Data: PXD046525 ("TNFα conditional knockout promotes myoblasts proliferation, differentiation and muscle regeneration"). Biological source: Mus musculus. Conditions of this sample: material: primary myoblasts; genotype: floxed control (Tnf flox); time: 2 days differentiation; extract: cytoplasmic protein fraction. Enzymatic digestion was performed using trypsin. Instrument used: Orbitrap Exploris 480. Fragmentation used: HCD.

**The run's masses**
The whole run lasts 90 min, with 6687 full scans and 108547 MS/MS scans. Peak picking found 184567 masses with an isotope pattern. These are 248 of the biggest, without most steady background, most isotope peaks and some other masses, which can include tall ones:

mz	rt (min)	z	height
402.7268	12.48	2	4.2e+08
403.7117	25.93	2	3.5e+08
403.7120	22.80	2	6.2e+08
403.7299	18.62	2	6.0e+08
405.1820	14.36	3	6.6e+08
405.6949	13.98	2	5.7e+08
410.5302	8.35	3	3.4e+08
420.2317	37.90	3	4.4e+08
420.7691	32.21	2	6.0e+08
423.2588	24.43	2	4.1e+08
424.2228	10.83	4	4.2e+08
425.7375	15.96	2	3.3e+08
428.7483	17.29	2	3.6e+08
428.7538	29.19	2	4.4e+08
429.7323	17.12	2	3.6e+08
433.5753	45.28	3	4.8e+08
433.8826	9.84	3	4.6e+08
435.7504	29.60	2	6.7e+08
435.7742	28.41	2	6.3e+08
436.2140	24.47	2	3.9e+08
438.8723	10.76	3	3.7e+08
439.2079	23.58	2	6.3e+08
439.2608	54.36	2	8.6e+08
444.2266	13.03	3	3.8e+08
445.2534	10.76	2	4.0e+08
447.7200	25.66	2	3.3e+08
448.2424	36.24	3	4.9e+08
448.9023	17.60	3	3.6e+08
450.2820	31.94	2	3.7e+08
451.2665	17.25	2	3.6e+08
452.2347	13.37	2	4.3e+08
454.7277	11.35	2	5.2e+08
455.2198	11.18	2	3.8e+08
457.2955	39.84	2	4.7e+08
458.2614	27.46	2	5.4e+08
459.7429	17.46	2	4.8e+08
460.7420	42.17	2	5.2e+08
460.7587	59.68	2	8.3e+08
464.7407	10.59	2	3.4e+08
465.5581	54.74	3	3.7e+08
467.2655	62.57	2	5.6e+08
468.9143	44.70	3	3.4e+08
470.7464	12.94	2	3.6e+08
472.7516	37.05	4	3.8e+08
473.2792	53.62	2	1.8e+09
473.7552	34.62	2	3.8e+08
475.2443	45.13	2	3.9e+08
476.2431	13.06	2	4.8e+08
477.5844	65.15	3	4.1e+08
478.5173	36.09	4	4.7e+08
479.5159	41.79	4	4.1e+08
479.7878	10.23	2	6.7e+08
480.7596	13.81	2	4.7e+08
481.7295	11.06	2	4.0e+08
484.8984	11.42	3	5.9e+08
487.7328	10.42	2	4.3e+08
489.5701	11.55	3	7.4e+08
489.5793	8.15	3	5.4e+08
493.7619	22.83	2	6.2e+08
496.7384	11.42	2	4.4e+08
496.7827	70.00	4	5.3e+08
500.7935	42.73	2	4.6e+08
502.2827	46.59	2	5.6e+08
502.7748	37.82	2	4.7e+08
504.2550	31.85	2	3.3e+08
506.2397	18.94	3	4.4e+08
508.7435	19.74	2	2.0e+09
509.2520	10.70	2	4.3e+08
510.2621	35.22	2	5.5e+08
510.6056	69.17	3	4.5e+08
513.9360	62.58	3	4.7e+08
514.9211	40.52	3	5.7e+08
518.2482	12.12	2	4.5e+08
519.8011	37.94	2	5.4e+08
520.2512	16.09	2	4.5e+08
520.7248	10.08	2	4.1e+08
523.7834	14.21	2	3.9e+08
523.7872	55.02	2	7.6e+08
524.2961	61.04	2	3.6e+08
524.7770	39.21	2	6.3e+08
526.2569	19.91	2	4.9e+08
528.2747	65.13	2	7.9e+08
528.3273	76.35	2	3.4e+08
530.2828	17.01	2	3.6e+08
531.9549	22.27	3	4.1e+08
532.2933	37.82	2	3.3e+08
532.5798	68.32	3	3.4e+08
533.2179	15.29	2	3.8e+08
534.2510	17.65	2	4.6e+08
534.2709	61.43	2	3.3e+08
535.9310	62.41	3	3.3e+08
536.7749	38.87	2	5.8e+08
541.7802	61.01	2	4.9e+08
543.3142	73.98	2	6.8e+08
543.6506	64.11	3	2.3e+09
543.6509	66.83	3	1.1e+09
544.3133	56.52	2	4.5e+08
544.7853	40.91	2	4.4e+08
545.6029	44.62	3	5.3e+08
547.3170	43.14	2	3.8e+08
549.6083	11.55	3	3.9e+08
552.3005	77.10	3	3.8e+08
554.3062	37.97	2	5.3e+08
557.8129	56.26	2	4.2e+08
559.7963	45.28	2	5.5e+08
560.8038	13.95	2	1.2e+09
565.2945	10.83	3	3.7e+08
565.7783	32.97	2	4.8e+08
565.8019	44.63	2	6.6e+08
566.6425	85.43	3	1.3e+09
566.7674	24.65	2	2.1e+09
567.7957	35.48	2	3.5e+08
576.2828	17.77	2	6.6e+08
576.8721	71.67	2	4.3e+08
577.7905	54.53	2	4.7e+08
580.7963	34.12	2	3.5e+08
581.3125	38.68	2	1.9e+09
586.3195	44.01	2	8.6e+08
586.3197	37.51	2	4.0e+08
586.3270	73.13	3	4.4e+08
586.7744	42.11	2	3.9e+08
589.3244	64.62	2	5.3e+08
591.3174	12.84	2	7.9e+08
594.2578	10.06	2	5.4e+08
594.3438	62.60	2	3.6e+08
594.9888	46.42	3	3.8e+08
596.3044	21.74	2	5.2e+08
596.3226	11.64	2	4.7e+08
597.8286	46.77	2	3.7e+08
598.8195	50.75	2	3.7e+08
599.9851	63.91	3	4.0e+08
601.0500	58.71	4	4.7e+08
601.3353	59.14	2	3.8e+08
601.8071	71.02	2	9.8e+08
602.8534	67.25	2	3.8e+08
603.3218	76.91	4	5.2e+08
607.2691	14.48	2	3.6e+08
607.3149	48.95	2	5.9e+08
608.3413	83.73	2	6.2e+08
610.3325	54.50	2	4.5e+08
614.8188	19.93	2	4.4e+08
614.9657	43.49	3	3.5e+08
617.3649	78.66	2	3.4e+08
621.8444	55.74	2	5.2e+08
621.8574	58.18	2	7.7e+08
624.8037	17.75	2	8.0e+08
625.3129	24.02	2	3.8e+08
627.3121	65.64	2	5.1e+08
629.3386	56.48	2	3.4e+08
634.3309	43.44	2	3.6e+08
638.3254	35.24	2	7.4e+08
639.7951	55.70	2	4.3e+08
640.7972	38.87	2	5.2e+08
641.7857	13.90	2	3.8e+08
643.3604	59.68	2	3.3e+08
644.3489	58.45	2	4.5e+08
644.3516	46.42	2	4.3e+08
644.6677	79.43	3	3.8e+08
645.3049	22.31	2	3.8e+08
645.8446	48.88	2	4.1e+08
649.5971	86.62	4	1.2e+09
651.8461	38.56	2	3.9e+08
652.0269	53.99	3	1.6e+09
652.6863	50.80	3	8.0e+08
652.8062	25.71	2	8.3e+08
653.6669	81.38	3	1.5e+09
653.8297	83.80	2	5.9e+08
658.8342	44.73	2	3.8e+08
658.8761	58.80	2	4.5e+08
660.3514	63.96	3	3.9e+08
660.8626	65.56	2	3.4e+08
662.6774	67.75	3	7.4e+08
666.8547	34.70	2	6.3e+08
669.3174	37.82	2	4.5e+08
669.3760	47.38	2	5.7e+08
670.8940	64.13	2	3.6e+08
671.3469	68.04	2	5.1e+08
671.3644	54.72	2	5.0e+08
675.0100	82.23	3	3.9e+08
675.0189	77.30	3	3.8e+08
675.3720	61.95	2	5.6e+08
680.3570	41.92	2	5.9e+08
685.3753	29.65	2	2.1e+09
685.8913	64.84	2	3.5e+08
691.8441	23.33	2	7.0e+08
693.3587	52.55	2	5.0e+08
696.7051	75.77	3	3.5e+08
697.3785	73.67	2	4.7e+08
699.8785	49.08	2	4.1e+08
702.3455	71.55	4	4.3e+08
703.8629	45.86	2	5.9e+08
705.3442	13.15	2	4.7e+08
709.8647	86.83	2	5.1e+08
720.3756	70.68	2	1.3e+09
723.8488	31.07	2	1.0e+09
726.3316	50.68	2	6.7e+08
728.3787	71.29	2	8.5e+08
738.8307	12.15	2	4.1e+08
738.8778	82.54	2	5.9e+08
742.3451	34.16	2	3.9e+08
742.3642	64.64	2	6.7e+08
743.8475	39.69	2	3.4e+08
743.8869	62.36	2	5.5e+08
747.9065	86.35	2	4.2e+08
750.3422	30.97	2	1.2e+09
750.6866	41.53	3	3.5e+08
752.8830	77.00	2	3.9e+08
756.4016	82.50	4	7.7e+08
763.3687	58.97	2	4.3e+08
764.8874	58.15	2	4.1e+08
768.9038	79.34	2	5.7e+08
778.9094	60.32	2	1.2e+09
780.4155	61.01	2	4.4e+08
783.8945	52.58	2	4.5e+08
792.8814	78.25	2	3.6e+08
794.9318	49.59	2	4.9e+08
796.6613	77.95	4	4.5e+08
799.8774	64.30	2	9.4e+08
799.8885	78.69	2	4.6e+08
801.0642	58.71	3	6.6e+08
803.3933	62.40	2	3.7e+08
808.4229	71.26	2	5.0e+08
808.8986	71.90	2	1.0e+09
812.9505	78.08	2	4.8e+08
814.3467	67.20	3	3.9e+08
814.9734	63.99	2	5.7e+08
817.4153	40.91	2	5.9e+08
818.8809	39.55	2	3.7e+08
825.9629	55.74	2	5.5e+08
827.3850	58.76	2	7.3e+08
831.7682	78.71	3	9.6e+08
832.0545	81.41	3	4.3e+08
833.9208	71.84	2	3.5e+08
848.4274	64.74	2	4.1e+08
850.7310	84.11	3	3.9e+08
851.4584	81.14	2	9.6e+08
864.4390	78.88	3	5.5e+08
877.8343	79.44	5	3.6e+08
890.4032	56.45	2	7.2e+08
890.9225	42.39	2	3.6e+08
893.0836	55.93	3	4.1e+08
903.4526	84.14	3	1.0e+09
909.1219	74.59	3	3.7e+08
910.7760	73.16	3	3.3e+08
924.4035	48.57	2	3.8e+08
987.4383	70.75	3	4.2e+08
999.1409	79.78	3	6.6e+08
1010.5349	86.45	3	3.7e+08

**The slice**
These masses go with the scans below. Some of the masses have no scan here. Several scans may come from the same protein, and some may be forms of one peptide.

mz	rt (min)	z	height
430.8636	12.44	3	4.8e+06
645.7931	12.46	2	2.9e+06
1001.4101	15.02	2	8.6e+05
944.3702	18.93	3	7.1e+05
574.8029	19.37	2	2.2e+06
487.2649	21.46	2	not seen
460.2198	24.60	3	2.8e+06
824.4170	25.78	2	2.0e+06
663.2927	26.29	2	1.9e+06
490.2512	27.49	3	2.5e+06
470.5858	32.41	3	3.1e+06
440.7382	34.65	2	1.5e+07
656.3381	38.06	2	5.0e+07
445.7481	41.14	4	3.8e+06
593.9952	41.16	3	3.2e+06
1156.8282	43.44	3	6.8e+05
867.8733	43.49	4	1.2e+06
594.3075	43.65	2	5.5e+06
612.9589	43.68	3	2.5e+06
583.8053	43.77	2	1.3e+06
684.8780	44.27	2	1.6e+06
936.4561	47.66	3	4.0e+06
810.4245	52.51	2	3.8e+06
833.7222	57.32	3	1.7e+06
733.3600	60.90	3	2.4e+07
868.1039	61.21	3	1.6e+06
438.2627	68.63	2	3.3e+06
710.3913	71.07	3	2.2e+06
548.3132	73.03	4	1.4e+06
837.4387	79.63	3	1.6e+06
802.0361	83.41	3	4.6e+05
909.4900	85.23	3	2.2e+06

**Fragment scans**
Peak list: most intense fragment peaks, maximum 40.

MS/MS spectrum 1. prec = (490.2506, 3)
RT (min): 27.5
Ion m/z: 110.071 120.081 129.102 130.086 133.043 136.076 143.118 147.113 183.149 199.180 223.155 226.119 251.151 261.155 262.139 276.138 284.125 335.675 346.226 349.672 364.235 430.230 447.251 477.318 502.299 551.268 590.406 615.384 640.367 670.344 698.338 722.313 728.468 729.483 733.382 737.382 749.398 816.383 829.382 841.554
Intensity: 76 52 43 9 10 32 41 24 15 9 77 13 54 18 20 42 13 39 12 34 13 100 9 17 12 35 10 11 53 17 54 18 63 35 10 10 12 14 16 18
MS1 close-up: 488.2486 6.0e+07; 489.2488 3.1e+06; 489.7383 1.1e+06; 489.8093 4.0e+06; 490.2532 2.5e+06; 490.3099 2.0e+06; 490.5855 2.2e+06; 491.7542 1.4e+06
Rank 1: RHEQFMPIPADK, 99%
Source protein: Protein PRRC2C (Prrc2c, Q3TLH4)
Annotation:
110.071: immonium H
120.081: immonium F
129.102: y(1)-H2O
130.086: y(1)-NH3
147.113: y(1)
262.139: y(2)
276.138: b(4)^2
284.125: int PAD
349.672: b(5)^2
430.230: y(4)
551.268: b(4)
640.367: y(6)
670.344: a(5)
698.338: b(5)
829.382: b(6)

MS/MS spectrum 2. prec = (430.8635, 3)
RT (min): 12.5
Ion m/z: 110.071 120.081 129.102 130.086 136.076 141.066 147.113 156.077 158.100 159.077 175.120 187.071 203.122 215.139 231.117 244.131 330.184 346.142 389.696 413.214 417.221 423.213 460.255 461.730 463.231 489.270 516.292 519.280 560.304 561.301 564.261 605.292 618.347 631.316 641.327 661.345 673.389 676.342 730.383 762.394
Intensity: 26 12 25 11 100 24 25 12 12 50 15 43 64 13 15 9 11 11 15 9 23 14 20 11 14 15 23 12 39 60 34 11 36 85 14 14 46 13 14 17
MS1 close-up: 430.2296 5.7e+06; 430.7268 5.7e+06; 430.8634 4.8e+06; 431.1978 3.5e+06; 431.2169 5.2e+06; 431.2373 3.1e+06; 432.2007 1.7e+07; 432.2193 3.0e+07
Rank 1: YSDFHDLHEK, 99%
Source protein: Nischarin (Nisch, Q80TM9)
Annotation:
110.071: immonium H
120.081: immonium F
129.102: y(1)-H2O
130.086: y(1)-NH3
136.076: immonium Y
147.113: y(1)
389.696: y(6)^2
413.214: y(3)
463.231: y(7)^2
564.261: y(9)^2
641.327: y(5)

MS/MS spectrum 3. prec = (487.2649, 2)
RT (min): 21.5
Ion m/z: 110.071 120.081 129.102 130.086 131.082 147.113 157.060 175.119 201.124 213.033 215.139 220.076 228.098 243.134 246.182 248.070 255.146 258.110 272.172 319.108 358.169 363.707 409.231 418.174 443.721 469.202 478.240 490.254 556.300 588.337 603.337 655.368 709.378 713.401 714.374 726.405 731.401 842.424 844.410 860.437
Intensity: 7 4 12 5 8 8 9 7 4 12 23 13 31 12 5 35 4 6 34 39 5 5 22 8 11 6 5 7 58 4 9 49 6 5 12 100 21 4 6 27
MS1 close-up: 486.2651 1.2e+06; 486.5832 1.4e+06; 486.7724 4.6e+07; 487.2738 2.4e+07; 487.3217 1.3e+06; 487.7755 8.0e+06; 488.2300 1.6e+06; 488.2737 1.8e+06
Rank 1: IEQLDEVK, 99%
Source protein: Nischarin (Nisch, Q80TM9)
Annotation:
129.102: y(1)-H2O
130.086: y(1)-NH3
147.113: y(1)
215.139: a(2)
243.134: b(2)
246.182: y(2)
490.254: y(4)
603.337: y(5)
714.374: y(6)-NH3
731.401: y(6)
842.424: y(7)-H2O
860.437: y(7)

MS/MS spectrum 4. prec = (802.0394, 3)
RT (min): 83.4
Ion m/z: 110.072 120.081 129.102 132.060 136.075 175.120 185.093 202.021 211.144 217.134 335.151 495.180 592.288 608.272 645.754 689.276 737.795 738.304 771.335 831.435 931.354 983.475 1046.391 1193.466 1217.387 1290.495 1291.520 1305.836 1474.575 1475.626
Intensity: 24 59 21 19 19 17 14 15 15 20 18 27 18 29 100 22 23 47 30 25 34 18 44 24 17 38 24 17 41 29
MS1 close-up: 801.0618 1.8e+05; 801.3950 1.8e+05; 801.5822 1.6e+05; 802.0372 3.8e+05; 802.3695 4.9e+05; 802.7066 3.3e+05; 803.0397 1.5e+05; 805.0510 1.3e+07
Rank 1: FLQNSLGAVPSPFDC[+57.0215]YLC[+57.0215]C[+57.0215]R, 99%
Source protein: Cystathionine gamma-lyase (Cth, Q8VCN5)
Annotation:
120.081: immonium F
136.075: immonium Y
175.120: y(1)
185.093: int PS
335.151: y(2)
495.180: y(3)
608.272: y(4)
645.754: y(9)^2
689.276: y(10)^2
737.795: y(11)^2
771.335: y(5)
831.435: b(8)
931.354: y(6)
1046.391: y(7)
1193.466: y(8)
1290.495: y(9)
1474.575: y(11)

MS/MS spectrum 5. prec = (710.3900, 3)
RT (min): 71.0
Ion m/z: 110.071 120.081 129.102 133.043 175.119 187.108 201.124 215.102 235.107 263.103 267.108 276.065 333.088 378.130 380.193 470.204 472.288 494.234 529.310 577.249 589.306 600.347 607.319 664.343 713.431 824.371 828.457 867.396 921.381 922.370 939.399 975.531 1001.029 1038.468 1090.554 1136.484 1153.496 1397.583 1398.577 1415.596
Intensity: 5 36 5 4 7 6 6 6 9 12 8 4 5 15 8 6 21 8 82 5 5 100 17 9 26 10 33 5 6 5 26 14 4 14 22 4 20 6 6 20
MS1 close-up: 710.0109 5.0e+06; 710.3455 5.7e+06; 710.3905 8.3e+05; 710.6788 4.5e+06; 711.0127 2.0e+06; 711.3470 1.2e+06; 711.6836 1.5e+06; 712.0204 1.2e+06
Rank 1: KPLYWDLYGHVQQQLLK, 60%
Source protein: Docking protein 1 (Dok1, P97465), if the peptide is right
Annotation:
110.071: immonium H
129.102: y(1)-H2O
1001.029: y(16)^2
Looks chimeric with: EHINLGC[+57.0215]DVDFDIAGPSIR, charge 3, m/z 710.01; its peaks: y(1) 175.119, b(2) 267.108, b(3) 380.193, y(4) 472.288, b(4) 494.234, y(5) 529.310, y(6) 600.347, b(5) 607.319, b(6) 664.343, y(7) 713.431, b(7) 824.371, y(8) 828.457, b(8) 939.399, y(9) 975.531, b(9) 1038.468, y(10) 1090.554, b(10) 1153.496, b(12) 1415.596

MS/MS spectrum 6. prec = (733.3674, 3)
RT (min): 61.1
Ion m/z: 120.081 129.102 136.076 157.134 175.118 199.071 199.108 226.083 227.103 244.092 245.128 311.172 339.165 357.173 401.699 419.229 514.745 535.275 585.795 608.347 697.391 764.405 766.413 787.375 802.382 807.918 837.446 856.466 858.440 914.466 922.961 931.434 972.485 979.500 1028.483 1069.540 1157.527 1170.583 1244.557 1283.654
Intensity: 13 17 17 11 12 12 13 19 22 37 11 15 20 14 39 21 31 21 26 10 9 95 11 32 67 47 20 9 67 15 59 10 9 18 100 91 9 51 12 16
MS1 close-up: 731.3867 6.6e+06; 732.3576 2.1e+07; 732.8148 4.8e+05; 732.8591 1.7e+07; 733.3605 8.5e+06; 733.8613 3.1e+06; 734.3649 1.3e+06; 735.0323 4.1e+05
Rank 1: SPALASVASAVSEPEPQC[+57.0215]ELR, 90%
Source protein: Family with sequence similarity 8, member A1 (Fam8a1, Q3URQ4)
Annotation:
175.118: y(1)
401.699: y(6)^2
514.745: y(8)^2
608.347: b(7)-H2O
697.391: b(8)
766.413: b(9)-H2O
802.382: y(6)
837.446: b(10)-H2O
931.434: y(7)
1028.483: y(8)
1157.527: y(9)
1170.583: b(13)
1244.557: y(10)

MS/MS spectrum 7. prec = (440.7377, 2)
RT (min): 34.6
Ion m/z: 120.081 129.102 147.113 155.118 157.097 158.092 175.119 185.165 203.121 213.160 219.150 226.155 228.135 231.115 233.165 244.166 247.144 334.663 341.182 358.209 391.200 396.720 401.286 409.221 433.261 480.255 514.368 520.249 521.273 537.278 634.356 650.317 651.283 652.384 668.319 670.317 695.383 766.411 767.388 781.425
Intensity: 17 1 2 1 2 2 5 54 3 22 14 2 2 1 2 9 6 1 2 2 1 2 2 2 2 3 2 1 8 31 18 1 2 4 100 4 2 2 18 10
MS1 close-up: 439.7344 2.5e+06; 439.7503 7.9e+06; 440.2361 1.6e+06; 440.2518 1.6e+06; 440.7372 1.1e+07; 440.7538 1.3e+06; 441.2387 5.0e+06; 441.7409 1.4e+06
Rank 1: IVMGASFR, 90%
Source protein: Transaldolase (Taldo1, Q93092)
Annotation:
120.081: immonium F
158.092: y(1)-NH3
175.119: y(1)
185.165: a(2)
203.121: int VM-CO
213.160: b(2)
231.115: int VM
334.663: y(6)^2
409.221: y(3)
480.255: y(4)
520.249: y(5)-NH3
537.278: y(5)
668.319: y(6)
767.388: y(7)

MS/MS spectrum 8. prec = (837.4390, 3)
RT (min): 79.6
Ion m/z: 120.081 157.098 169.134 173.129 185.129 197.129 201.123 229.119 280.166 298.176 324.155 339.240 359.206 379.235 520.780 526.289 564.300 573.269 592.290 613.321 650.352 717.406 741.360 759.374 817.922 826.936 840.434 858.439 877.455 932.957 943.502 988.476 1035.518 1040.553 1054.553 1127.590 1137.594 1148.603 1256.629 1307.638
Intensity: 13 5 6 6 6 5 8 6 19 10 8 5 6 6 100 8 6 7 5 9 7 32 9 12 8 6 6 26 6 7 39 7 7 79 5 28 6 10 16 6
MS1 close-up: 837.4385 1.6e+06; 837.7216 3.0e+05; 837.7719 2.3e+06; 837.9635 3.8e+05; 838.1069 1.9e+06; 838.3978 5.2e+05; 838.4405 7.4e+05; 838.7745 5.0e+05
Rank 1: LAEC[+57.0215]VSVVPVTVESPPEPGAVAFR, 90%
Source protein: Docking protein 1 (Dok1, P97465)
Annotation:
120.081: immonium F
169.134: int VP-CO
173.129: int VT-CO
185.129: b(2)
197.129: int VP
201.123: int VT
229.119: int VE
280.166: int PVT-H2O
298.176: int PVT
324.155: int PPE
359.206: y(7)^2
520.780: y(10)^2
526.289: int PVTVE
564.300: y(11)^2
573.269: b(5)
613.321: int PVTVES
717.406: y(7)
741.360: b(7)-H2O
759.374: b(7)
826.936: y(16)^2
840.434: b(8)-H2O
858.439: b(8)
943.502: y(9)
1040.553: y(10)
1054.553: b(10)
1127.590: y(11)
1137.594: b(11)-H2O
1256.629: y(12)

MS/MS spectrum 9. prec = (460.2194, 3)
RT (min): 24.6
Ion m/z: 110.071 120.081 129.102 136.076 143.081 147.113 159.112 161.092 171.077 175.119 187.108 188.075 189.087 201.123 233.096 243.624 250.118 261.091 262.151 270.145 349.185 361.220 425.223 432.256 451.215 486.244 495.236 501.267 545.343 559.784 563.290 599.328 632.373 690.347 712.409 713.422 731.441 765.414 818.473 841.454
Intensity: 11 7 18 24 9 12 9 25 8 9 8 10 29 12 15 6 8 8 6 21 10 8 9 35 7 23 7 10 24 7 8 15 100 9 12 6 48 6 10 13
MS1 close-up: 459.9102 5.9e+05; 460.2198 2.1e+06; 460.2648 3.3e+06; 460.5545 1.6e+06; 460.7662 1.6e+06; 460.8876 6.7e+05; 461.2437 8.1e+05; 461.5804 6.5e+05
Rank 1: MENYELIHSSR, 99%
Source protein: Nischarin (Nisch, Q80TM9)
Annotation:
110.071: immonium H
136.076: immonium Y
175.119: y(1)
233.096: a(2)
243.624: y(4)^2
261.091: b(2)
262.151: y(2)
349.185: y(3)
486.244: y(4)
559.784: y(9)^2
599.328: y(5)
712.409: y(6)
841.454: y(7)

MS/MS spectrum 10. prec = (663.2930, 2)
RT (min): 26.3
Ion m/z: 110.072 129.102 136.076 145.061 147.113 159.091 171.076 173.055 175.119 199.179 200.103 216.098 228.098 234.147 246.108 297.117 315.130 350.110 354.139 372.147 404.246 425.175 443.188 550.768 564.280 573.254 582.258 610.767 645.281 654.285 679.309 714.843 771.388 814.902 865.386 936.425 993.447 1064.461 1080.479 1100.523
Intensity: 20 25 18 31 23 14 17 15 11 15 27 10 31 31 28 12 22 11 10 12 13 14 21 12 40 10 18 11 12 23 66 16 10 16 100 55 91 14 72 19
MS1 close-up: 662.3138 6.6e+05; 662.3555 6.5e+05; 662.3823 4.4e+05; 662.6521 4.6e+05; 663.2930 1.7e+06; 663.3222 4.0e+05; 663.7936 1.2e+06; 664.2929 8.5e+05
Rank 1: SGTSGAWDC[+57.0215]GLSK, 99%
Source protein: Docking protein 1 (Dok1, P97465)
Annotation:
129.102: y(1)-H2O
145.061: b(2)
147.113: y(1)
159.091: immonium W
216.098: int SGA
228.098: b(3)-H2O
234.147: y(2)
246.108: b(3)
315.130: b(4)-H2O
372.147: b(5)-H2O
404.246: y(4)
443.188: b(6)-H2O
564.280: y(5)
582.258: y(11)-H2O^2
610.767: y(12)-H2O^2
654.285: prec-H2O^2
679.309: y(6)
865.386: y(7)
936.425: y(8)
993.447: y(9)
1080.479: y(10)

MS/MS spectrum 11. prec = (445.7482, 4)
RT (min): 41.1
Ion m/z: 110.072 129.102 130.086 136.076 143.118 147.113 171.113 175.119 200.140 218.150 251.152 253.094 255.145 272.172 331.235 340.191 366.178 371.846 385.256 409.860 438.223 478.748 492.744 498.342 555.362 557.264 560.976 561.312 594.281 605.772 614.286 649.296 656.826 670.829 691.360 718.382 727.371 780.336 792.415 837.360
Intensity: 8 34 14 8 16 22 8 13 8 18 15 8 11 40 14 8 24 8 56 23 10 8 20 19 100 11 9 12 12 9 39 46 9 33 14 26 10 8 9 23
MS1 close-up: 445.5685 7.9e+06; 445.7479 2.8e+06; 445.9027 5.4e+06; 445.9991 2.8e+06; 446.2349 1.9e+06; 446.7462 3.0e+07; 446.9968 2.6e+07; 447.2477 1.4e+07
Rank 1: VLHDEILNKPMETLK, 90%
Source protein: UDP-N-acetylglucosamine transporter (Slc35a3, Q8R1T4)
Annotation:
110.072: immonium H
129.102: y(1)-H2O
130.086: y(1)-NH3
147.113: y(1)
560.976: y(14)^3
561.312: y(14)^3+i
594.281: b(5)
718.382: y(6)
Looks chimeric with: LHDPEGMGIIPR, charge 3, m/z 445.57; its peaks: y(1) 175.119, b(2) 251.152, y(2) 272.172, b(3) 366.178, y(3) 385.256, y(4) 498.342, y(5) 555.362, b(6) 649.296, b(7) 780.336, b(8) 837.360

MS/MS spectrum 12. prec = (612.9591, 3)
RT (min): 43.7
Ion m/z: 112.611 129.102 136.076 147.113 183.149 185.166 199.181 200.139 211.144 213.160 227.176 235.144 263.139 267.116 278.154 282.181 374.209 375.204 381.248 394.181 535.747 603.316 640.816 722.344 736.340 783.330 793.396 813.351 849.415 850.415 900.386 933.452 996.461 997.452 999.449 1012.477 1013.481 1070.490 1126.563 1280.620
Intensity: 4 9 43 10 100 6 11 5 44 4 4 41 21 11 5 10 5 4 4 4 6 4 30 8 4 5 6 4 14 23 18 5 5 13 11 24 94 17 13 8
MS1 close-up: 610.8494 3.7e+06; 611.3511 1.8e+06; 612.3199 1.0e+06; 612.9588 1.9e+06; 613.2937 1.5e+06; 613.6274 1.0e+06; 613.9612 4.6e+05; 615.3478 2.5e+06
Rank 1: YVMYPIAVSGDHENNK, 99%
Source protein: Disintegrin and metalloproteinase domain-containing protein 17 (Adam17, Q9Z0F8)
Annotation:
129.102: y(1)-H2O
136.076: immonium Y
147.113: y(1)
235.144: a(2)
263.139: b(2)
282.181: int PIA
374.209: int YPI
375.204: y(3)
381.248: int PIAV
394.181: b(3)
535.747: y(10)^2
640.816: y(12)^2
722.344: y(13)^2
813.351: y(7)
900.386: y(8)
999.449: y(9)
1070.490: y(10)
1280.620: y(12)

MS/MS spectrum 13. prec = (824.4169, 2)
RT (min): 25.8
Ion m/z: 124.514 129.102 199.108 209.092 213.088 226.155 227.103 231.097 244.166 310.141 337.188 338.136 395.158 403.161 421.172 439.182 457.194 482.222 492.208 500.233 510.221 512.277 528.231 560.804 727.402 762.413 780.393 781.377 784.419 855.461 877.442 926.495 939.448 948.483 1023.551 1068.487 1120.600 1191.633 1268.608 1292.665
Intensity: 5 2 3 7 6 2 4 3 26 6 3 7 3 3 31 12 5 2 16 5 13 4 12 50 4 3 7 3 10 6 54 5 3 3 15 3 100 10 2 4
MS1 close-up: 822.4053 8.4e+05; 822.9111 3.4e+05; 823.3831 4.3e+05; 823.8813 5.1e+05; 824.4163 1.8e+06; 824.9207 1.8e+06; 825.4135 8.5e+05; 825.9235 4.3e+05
Rank 1: EPETAPPAAGPVATDPK, 99%
Source protein: UPF0235 protein C15orf40 homolog (Q9CRC3)
Annotation:
129.102: y(1)-H2O
199.108: a(2)
209.092: b(2)-H2O
213.088: int DP
226.155: y(2)-H2O
227.103: b(2)
231.097: int ET
244.166: y(2)
337.188: int APPA
338.136: b(3)-H2O
439.182: b(4)-H2O
457.194: b(4)
500.233: a(5)
510.221: b(5)-H2O
512.277: y(11)^2
528.231: b(5)
560.804: y(12)^2
727.402: y(7)
784.419: y(8)
855.461: y(9)
926.495: y(10)
1023.551: y(11)
1120.600: y(12)
1191.633: y(13)

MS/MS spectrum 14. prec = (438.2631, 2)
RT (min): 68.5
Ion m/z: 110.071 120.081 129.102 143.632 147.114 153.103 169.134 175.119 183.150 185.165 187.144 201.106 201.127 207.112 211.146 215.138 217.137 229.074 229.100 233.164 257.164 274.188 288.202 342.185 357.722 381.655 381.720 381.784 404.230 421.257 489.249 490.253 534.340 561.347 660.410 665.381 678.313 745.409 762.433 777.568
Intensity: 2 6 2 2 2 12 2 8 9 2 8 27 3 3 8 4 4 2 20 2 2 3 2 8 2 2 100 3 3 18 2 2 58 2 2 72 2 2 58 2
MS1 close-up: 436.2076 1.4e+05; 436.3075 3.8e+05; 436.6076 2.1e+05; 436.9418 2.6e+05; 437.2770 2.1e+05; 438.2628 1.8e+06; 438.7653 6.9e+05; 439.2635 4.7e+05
Rank 1: IPMLFVR, 99%
Source protein: U6 snRNA-associated Sm-like protein LSm3 (Lsm3, P62311)
Annotation:
120.081: immonium F
175.119: y(1)
183.150: a(2)
201.106: int PM-CO
211.146: b(2)
229.100: int PM
257.164: y(2)-NH3
274.188: y(2)
342.185: b(3)
381.720: y(6)^2
404.230: y(3)-NH3
421.257: y(3)
534.340: y(4)
665.381: y(5)
745.409: y(6)-NH3
762.433: y(6)

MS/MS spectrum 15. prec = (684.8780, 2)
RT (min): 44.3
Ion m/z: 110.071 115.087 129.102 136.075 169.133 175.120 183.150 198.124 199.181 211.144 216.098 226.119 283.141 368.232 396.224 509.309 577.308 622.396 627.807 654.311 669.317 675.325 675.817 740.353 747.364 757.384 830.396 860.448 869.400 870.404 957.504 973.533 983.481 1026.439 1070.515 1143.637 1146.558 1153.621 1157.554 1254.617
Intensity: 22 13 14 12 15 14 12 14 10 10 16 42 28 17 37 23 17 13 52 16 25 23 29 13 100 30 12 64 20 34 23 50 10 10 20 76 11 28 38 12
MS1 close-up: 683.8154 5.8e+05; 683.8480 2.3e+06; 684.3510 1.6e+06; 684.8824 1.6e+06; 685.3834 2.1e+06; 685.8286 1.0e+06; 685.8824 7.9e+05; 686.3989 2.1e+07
Rank 1: PQGLILPESGTTR, 99%
Source protein: Docking protein 1 (Dok1, P97465)
Annotation:
175.120: y(1)
183.150: int LP-CO
198.124: a(2)
211.144: int LP
226.119: b(2)
283.141: b(3)
368.232: a(4)
396.224: b(4)
509.309: b(5)
622.396: b(6)
747.364: y(7)
860.448: y(8)
973.533: y(9)
1143.637: y(11)

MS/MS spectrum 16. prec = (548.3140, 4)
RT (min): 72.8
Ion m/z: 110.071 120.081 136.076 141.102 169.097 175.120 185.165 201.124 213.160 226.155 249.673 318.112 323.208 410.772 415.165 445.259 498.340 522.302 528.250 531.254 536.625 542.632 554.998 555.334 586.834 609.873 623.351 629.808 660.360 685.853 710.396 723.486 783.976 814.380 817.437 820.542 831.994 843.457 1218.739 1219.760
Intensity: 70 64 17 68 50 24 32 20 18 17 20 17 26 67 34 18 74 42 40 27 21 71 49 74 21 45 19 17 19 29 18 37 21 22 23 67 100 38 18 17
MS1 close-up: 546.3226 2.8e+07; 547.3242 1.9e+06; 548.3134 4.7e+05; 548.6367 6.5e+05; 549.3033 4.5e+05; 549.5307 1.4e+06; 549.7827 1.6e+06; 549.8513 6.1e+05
Rank 1: PAMDIPPIHPGMIPPKPLIR, 90%
Source protein: Protein PRRC2C (Prrc2c, Q3TLH4)
Annotation:
110.071: immonium H
141.102: a(2)
169.097: b(2)
175.120: y(1)
226.155: int PK
249.673: y(4)^2
318.112: int AMD
323.208: int PPK
410.772: y(7)^2
415.165: b(4)
445.259: int PPIH
498.340: y(4)
528.250: b(5)
554.998: y(15)^3
555.334: y(15)^3+i
609.873: y(11)^2
685.853: b(13)^2
723.486: y(6)
817.437: b(8)-H2O
820.542: y(7)
831.994: y(15)^2
1218.739: y(11)

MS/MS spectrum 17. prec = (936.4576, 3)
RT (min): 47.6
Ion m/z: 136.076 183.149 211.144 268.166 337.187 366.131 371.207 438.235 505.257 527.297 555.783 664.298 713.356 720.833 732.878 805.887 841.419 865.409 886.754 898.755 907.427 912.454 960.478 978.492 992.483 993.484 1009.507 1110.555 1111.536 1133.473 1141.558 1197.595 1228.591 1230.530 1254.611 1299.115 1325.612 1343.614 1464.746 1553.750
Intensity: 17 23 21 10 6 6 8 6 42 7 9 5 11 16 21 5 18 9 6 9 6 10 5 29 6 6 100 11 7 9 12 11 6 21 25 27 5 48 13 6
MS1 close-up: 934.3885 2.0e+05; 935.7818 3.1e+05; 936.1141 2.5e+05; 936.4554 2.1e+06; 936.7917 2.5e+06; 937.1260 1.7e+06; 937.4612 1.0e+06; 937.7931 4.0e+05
Rank 1: IPPGPSQDSVYSDPLGSTPAGAGEGVHSK, 98%
Source protein: Docking protein 1 (Dok1, P97465)
Annotation:
136.076: immonium Y
183.149: a(2)
211.144: b(2)
268.166: int PLG
366.131: int YSD
371.207: y(3)
505.257: y(11)^2
527.297: y(5)
555.783: y(12)^2
713.356: y(7)
732.878: y(16)^2
841.419: y(9)
912.454: y(10)
960.478: b(10)-H2O
978.492: b(10)
992.483: y(11)-NH3
993.484: y(11)-NH3+i
1009.507: y(11)
1110.555: y(12)
1141.558: b(11)
1197.595: y(13)
1228.591: b(12)
1254.611: y(14)
1299.115: y(27)^2
1325.612: b(13)-H2O
1343.614: b(13)
1464.746: y(16)
1553.750: b(15)

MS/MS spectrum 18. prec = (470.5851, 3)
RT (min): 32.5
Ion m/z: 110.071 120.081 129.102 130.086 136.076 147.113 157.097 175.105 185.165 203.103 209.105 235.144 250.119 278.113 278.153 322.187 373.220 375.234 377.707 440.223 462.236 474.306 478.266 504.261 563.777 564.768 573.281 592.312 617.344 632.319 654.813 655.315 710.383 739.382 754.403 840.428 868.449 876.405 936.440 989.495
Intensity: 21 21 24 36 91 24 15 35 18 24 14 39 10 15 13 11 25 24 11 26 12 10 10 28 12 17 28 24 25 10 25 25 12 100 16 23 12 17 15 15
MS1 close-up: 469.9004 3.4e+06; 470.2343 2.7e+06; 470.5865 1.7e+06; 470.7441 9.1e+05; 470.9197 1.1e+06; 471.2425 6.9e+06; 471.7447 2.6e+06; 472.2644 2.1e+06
Rank 1: VLAHIGDDDVTVR, 90%
Source protein: Disintegrin and metalloproteinase domain-containing protein 17 (Adam17, Q9Z0F8)
Annotation:
110.071: immonium H
185.165: a(2)
375.234: y(3)
474.306: y(4)
563.777: y(10)^2
876.405: y(8)
936.440: b(9)
989.495: y(9)

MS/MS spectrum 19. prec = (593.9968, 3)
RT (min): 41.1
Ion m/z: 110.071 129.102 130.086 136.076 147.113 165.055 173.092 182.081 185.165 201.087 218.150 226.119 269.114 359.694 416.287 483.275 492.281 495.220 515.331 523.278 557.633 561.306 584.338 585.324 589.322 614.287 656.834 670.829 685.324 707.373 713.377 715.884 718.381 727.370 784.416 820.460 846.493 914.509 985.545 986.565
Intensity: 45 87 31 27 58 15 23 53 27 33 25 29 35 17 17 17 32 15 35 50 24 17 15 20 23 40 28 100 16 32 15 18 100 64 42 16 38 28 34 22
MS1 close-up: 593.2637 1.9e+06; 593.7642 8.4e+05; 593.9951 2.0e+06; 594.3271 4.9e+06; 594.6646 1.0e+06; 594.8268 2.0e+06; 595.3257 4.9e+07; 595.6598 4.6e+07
Rank 1: VLHDEILNKPMETLK, 90%
Source protein: UDP-N-acetylglucosamine transporter (Slc35a3, Q8R1T4)
Annotation:
110.071: immonium H
129.102: y(1)-H2O
130.086: y(1)-NH3
147.113: y(1)
185.165: a(2)
359.694: y(6)^2
495.220: int LHDE
523.278: y(13)^3
707.373: b(6)
715.884: y(12)^2
718.381: y(6)
784.416: y(13)^2
820.460: b(7)

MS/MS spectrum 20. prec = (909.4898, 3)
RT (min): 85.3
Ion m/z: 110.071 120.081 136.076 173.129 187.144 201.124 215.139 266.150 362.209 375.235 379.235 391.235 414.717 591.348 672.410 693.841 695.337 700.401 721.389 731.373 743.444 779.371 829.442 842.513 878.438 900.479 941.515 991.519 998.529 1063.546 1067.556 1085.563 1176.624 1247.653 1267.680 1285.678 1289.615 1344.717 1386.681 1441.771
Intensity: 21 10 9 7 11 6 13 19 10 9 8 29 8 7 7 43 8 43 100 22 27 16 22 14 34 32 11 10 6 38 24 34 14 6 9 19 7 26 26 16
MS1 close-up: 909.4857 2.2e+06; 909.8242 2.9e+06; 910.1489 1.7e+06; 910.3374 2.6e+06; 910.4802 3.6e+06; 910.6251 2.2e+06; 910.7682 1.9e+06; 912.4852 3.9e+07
Rank 1: TVPPPVPQDPLGSPPALYAEPLDSLR, 90%
Source protein: Docking protein 1 (Dok1, P97465)
Annotation:
136.076: immonium Y
173.129: a(2)
201.124: b(2)
266.150: int PPA
375.235: y(3)
379.235: int PPAL
391.235: int VPPP
591.348: b(6)
700.401: y(6)
721.389: y(13)^2
829.442: y(7)
900.479: y(8)
1063.546: y(9)
1176.624: y(10)
1247.653: y(11)
1267.680: b(13)-H2O
1285.678: b(13)
1344.717: y(12)
1441.771: y(13)

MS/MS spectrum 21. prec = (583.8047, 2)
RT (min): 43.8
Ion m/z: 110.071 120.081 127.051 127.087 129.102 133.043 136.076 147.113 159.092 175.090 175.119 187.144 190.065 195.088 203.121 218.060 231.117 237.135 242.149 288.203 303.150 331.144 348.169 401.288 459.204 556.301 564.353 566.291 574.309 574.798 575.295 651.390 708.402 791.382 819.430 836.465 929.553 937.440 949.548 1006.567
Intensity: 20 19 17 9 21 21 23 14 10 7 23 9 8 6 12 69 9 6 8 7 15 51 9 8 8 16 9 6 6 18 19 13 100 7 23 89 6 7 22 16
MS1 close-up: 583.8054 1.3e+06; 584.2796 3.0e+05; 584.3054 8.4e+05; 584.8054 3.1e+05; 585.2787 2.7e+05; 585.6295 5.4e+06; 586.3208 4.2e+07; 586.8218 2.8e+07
Rank 1: C[+57.0215]GLQGSYILR, 99%
Source protein: Docking protein 1 (Dok1, P97465)
Annotation:
133.043: a(1)
136.076: immonium Y
175.119: y(1)
190.065: a(2)
218.060: b(2)
242.149: int LQ
288.203: y(2)
303.150: a(3)
331.144: b(3)
401.288: y(3)
459.204: b(4)
564.353: y(4)
574.798: prec-H2O^2
575.295: prec-NH3^2
651.390: y(5)
708.402: y(6)
819.430: y(7)-NH3
836.465: y(7)
949.548: y(8)
1006.567: y(9)

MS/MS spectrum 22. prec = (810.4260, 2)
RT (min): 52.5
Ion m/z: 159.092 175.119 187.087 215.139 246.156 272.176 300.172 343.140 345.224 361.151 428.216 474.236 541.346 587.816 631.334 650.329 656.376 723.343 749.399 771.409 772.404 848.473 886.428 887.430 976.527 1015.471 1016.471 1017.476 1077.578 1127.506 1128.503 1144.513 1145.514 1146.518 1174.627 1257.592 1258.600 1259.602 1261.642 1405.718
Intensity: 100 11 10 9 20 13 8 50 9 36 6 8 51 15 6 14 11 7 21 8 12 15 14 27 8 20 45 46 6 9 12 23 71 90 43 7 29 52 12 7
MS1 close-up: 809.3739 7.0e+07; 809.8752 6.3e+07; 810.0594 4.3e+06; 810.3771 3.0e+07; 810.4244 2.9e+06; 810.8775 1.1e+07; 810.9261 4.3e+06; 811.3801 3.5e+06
Rank 1: LTGSSPTQVVTC[+57.0215]LTR, 99%
Source protein: Nischarin (Nisch, Q80TM9)
Annotation:
175.119: y(1)
215.139: b(2)
428.216: b(5)-H2O
587.816: y(10)^2
631.334: y(11)^2
650.329: y(5)
749.399: y(6)
848.473: y(7)
976.527: y(8)
1077.578: y(9)
1174.627: y(10)
1405.718: y(13)
Looks chimeric with: SSWLEEDDDPVVAR, charge 2, m/z 809.38; its peaks: y(2) 246.156, y(3) 345.224, b(3) 361.151, b(4) 474.236, y(5) 541.346, y(6) 656.376, y(8) 886.428, y(9) 1015.471, y(10) 1144.513, y(11) 1257.592

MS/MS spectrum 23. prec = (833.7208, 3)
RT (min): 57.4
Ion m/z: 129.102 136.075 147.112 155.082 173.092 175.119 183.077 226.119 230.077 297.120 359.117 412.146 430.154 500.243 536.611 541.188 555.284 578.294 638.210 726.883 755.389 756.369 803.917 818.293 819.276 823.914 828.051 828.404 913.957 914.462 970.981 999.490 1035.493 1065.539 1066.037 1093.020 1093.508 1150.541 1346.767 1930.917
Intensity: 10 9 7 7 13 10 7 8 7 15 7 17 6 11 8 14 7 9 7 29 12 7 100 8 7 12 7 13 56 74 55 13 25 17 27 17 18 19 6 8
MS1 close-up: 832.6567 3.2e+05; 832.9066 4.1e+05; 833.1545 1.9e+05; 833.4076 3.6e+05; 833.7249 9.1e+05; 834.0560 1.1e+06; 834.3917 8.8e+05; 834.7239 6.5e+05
Rank 1: EANDENYGPGPSLRPPNVAC[+57.0215]WR, 90%
Source protein: Protein PRRC2C (Prrc2c, Q3TLH4)
Annotation:
136.075: immonium Y
155.082: int GP
173.092: a(2)
175.119: y(1)
183.077: b(2)-H2O
230.077: int ND
297.120: b(3)-H2O
359.117: int NDE
412.146: b(4)-H2O
430.154: b(4)
500.243: y(8)^2
541.188: b(5)-H2O
578.294: y(9)^2
726.883: y(12)^2
755.389: y(13)^2
803.917: y(14)^2
818.293: b(7)-H2O
819.276: b(7)-NH3
823.914: y(15)-NH3^2
828.051: prec-NH3^3
913.957: y(16)^2
914.462: y(16)^2+i
970.981: y(17)^2
999.490: y(8)
1035.493: y(18)^2
1093.020: y(19)^2

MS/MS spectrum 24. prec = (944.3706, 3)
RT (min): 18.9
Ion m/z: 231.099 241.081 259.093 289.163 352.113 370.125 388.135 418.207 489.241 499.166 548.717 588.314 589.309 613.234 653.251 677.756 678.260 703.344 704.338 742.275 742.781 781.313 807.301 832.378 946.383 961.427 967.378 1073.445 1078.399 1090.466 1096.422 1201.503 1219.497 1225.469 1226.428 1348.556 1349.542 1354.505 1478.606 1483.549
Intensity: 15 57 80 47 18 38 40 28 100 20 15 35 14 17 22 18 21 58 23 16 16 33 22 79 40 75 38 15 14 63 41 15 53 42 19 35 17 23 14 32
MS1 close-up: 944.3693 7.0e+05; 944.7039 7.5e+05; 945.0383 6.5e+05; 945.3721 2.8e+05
Rank 1: EEAHGEQGEEEEEEEEEEDVAENR, 99%
Source protein: Nischarin (Nisch, Q80TM9)
Annotation:
231.099: a(2)
241.081: b(2)-H2O
259.093: b(2)
289.163: y(2)
370.125: int EEE-H2O
388.135: int EEE
418.207: y(3)
489.241: y(4)
548.717: b(10)^2
588.314: y(5)
613.234: b(11)^2
653.251: b(6)
677.756: b(12)^2
678.260: b(12)^2+i
703.344: y(6)
742.275: b(13)^2
742.781: b(13)^2+i
781.313: b(7)
832.378: y(7)
961.427: y(8)
967.378: b(9)
1073.445: y(9)-NH3
1078.399: b(10)-H2O
1090.466: y(9)
1096.422: b(10)
1201.503: y(10)-H2O
1219.497: y(10)
1225.469: b(11)
1348.556: y(11)
1354.505: b(12)
1483.549: b(13)

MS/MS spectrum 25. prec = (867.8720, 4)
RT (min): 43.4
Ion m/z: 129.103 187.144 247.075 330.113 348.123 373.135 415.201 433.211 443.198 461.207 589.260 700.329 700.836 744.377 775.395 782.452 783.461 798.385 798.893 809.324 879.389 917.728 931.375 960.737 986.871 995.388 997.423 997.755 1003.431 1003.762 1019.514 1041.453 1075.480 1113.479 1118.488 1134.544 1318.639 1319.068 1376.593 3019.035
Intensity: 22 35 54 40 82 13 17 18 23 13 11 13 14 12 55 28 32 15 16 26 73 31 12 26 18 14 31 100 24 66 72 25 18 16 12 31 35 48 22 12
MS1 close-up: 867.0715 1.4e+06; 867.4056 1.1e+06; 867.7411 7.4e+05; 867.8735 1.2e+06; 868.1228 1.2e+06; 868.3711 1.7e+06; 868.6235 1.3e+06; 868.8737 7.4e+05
Rank 1: MDTIQEDPSTDSHADDDGFEKDPFPNSSTAAK, 90%
Source protein: Disintegrin and metalloproteinase domain-containing protein 17 (Adam17, Q9Z0F8)
Annotation:
129.103: y(1)-H2O
247.075: b(2)
330.113: b(3)-H2O
348.123: b(3)
373.135: int QED
433.211: a(4)
443.198: b(4)-H2O
461.207: b(4)
589.260: b(5)
775.395: y(8)
798.385: y(15)^2
798.893: y(15)^2+i
879.389: y(25)^3
917.728: y(26)^3
960.737: y(27)^3
1003.431: y(28)^3
1003.762: y(28)^3+i
1019.514: y(10)
1134.544: y(11)

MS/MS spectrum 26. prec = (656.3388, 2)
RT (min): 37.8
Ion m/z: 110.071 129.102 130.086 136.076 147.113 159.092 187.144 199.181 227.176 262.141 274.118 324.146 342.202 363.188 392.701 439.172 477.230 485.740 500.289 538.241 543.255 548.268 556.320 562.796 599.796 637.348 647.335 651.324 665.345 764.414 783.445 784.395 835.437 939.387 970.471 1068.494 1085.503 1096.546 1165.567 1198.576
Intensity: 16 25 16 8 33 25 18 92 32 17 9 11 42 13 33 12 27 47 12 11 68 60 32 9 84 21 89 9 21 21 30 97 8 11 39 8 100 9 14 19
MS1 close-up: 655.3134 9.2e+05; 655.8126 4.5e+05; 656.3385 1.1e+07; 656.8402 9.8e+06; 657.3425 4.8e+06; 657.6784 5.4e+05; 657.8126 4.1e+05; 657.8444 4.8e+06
Rank 1: ILDWHVANTDK, 99%
Source protein: Transaldolase (Taldo1, Q93092)
Annotation:
110.071: immonium H
129.102: y(1)-H2O
130.086: y(1)-NH3
147.113: y(1)
159.092: immonium W
199.181: a(2)
227.176: b(2)
262.141: y(2)
324.146: int WH
342.202: b(3)
363.188: y(3)
392.701: y(7)^2
439.172: int DWH
477.230: y(4)
485.740: y(8)^2
538.241: int DWHV
543.255: y(9)^2
548.268: y(5)
599.796: y(10)^2
637.348: a(5)
647.335: y(6)
665.345: b(5)
764.414: b(6)
784.395: y(7)
970.471: y(8)
1085.503: y(9)
1165.567: b(10)
1198.576: y(10)

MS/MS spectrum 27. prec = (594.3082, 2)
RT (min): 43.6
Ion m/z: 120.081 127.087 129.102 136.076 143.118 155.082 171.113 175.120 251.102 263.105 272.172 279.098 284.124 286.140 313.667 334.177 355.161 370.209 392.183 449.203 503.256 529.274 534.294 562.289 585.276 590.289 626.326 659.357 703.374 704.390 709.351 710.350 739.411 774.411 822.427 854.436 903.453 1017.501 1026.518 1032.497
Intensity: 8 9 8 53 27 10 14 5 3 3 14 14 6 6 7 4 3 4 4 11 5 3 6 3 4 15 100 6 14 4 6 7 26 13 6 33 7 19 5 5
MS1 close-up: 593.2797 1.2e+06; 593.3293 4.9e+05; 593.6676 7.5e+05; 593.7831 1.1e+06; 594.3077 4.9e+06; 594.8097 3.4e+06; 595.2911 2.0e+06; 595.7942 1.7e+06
Rank 1: GLYDLPQEPR, 99%
Source protein: Docking protein 1 (Dok1, P97465)
Annotation:
136.076: immonium Y
143.118: a(2)
171.113: b(2)
175.120: y(1)
251.102: int YD-CO
272.172: y(2)
279.098: int YD
313.667: y(5)^2
334.177: b(3)
355.161: int PQE
370.209: y(6)^2
392.183: int LYD
449.203: b(4)
529.274: y(4)
534.294: a(5)
562.289: b(5)
626.326: y(5)
739.411: y(6)
854.436: y(7)
1017.501: y(8)

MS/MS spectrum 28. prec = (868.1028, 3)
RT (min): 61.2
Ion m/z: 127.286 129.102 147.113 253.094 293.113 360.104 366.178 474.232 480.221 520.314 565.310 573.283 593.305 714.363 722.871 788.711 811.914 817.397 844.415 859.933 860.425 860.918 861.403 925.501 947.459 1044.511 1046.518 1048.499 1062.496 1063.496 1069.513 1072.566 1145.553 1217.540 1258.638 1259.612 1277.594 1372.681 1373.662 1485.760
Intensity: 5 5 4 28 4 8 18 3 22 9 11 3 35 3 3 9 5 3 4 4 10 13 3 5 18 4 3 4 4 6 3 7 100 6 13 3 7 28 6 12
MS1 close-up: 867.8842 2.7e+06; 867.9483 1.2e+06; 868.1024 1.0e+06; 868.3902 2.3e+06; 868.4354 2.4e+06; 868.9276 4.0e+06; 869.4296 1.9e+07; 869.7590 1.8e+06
Rank 1: GPAPAGGPAPAEALAQAEVPAQYPSER, 60%
Source protein: Nischarin (Nisch, Q80TM9), if the peptide is right
Annotation:
474.232: y(8)^2
947.459: y(8)
1044.511: b(13)
1046.518: y(9)
Looks chimeric with: YEEDKFYLEPYLK, charge 2, m/z 868.93; its peaks: y(1) 147.113, b(2) 293.113, y(4) 520.314, y(7) 925.501, y(8) 1072.566, b(9) 1217.540

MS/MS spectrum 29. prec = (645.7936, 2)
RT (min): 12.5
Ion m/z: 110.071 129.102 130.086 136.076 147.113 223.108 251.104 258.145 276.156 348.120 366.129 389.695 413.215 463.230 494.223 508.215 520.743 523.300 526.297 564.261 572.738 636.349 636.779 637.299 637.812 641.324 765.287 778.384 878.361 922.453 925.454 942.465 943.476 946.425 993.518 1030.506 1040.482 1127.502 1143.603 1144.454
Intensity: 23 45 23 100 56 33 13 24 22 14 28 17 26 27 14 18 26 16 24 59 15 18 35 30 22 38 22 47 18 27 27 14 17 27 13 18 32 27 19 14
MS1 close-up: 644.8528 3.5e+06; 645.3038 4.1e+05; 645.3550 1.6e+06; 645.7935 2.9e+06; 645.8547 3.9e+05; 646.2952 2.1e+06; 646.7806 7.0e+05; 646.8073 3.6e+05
Same neutral mass as scan 2, at another charge and at about the same time. The peaks in common include that scan's y(1), y(3), y(5), y(6)^2, y(7)^2 and y(9)^2.
Rank 1: YSDFHDLHEK, 99%
Source protein: Nischarin (Nisch, Q80TM9)
Annotation:
110.071: immonium H
129.102: y(1)-H2O
130.086: y(1)-NH3
136.076: immonium Y
147.113: y(1)
223.108: a(2)
251.104: b(2)
258.145: y(2)-H2O
276.156: y(2)
348.120: b(3)-H2O
366.129: b(3)
389.695: y(6)^2
413.215: y(3)
463.230: y(7)^2
508.215: b(8)^2
520.743: y(8)^2
526.297: y(4)
564.261: y(9)^2
572.738: b(9)^2
636.779: prec-H2O^2
641.324: y(5)
765.287: b(6)
778.384: y(6)
878.361: b(7)
925.454: y(7)
1040.482: y(8)
1127.502: y(9)
1144.454: b(9)

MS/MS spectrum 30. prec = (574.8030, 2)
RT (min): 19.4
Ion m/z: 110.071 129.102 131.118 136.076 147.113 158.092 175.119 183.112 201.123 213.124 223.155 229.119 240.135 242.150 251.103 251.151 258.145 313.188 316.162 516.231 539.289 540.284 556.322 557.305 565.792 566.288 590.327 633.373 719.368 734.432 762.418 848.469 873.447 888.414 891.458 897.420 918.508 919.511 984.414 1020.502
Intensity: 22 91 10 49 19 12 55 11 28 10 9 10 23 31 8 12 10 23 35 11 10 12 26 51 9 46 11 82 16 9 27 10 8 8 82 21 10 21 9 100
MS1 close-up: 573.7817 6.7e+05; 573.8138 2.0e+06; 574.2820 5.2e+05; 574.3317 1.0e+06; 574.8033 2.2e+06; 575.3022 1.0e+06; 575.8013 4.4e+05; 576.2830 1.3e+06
Rank 1: KEEEPIFTR, 99%
Source protein: Protein PRRC2C (Prrc2c, Q3TLH4)
Annotation:
158.092: y(1)-NH3
175.119: y(1)
240.135: b(2)-H2O
258.145: b(2)
516.231: b(4)
565.792: prec-H2O^2
566.288: prec-NH3^2
633.373: y(5)
762.418: y(6)
891.458: y(7)
1020.502: y(8)

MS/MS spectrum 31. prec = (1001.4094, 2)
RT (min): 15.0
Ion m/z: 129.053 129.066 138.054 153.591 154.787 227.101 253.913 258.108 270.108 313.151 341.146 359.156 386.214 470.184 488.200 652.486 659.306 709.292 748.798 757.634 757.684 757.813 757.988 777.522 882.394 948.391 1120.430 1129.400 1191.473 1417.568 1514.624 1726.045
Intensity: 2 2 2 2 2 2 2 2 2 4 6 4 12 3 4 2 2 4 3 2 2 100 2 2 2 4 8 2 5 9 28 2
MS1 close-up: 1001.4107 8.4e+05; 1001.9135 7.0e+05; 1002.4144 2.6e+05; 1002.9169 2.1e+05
Rank 1: ETGAEPPEAGDC[+57.0215]EASDGPGR, 90%
Source protein: Family with sequence similarity 8, member A1 (Fam8a1, Q3URQ4)
Annotation:
129.066: int GA
227.101: int EP
258.108: int GAE
270.108: b(3)-H2O
341.146: b(4)-H2O
359.156: b(4)
386.214: y(4)
470.184: b(5)-H2O
488.200: b(5)
659.306: y(7)
709.292: y(14)^2
748.798: y(15)-H2O^2
757.813: y(15)^2
882.394: b(9)
948.391: y(9)
1120.430: y(11)
1191.473: y(12)
1417.568: y(14)
1514.624: y(15)

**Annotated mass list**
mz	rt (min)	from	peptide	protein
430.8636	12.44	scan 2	YSDFHDLHEK	Nisch
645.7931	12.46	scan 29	YSDFHDLHEK	Nisch
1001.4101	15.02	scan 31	ETGAEPPEAGDC[+57.0215]EASDGPGR	Fam8a1
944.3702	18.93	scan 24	EEAHGEQGEEEEEEEEEEDVAENR	Nisch
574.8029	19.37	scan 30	KEEEPIFTR	Prrc2c
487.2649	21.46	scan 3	IEQLDEVK	Nisch
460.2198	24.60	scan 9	MENYELIHSSR	Nisch
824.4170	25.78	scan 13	EPETAPPAAGPVATDPK	UPF0235 protein C15orf40 homolog (Q9CRC3)
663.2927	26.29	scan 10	SGTSGAWDC[+57.0215]GLSK	Dok1
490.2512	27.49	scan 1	RHEQFMPIPADK	Prrc2c
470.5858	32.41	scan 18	VLAHIGDDDVTVR	Adam17
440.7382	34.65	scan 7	IVMGASFR	Taldo1
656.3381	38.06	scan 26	ILDWHVANTDK	Taldo1
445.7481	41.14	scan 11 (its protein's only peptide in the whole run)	VLHDEILNKPMETLK	Slc35a3 (rests on one peptide)
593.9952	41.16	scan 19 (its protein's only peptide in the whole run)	VLHDEILNKPMETLK	Slc35a3 (rests on one peptide)
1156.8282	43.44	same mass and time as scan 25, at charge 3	MDTIQEDPSTDSHADDDGFEKDPFPNSSTAAK	Adam17
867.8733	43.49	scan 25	MDTIQEDPSTDSHADDDGFEKDPFPNSSTAAK	Adam17
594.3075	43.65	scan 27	GLYDLPQEPR	Dok1
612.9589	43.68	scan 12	YVMYPIAVSGDHENNK	Adam17
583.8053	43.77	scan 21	C[+57.0215]GLQGSYILR	Dok1
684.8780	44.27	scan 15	PQGLILPESGTTR	Dok1
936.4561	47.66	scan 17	IPPGPSQDSVYSDPLGSTPAGAGEGVHSK	Dok1
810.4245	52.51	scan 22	LTGSSPTQVVTC[+57.0215]LTR	Nisch
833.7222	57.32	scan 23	EANDENYGPGPSLRPPNVAC[+57.0215]WR	Prrc2c
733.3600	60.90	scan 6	SPALASVASAVSEPEPQC[+57.0215]ELR	Fam8a1
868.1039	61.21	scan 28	GPAPAGGPAPAEALAQAEVPAQYPSER (uncertain)	Nisch, if the peptide is right
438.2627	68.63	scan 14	IPMLFVR	Lsm3
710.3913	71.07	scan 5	KPLYWDLYGHVQQQLLK (uncertain)	Dok1, if the peptide is right
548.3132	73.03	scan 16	PAMDIPPIHPGMIPPKPLIR	Prrc2c
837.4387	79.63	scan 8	LAEC[+57.0215]VSVVPVTVESPPEPGAVAFR	Dok1
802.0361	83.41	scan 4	FLQNSLGAVPSPFDC[+57.0215]YLC[+57.0215]C[+57.0215]R	Cth
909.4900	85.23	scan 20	TVPPPVPQDPLGSPPALYAEPLDSLR	Dok1

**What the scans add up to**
- Scans 1, 16, 23 and 30: 4 peptides of Protein PRRC2C (Prrc2c, Q3TLH4). These scans cover residues 160-181, 599-607, 729-748 and 1366-1377 of its 2846 residues.
- Scans 2, 3, 9, 22, 24 and 29: 5 peptides of Nischarin (Nisch, Q80TM9). These scans cover residues 51-60, 391-398, 631-654, 1335-1349 and 1393-1403 of its 1593 residues. Scan 28 may belong here too.
- Scans 6 and 31: 2 peptides of Family with sequence similarity 8, member A1 (Fam8a1, Q3URQ4). These scans cover residues 45-65 and 69-88 of its 399 residues.
- Scans 7 and 26: 2 peptides of Transaldolase (Taldo1, Q93092). These scans cover residues 193-203 and 232-239 of its 337 residues.
- Scans 8, 10, 15, 17, 20, 21 and 27: 7 peptides of Docking protein 1 (Dok1, P97465). These scans cover residues 67-90, 168-177, 278-332, 374-383, 424-436 and 456-468 of its 482 residues. Scan 5 may belong here too.
- Scans 12, 18 and 25: 3 peptides of Disintegrin and metalloproteinase domain-containing protein 17 (Adam17, Q9Z0F8). These scans cover residues 127-139, 433-448 and 762-793 of its 827 residues.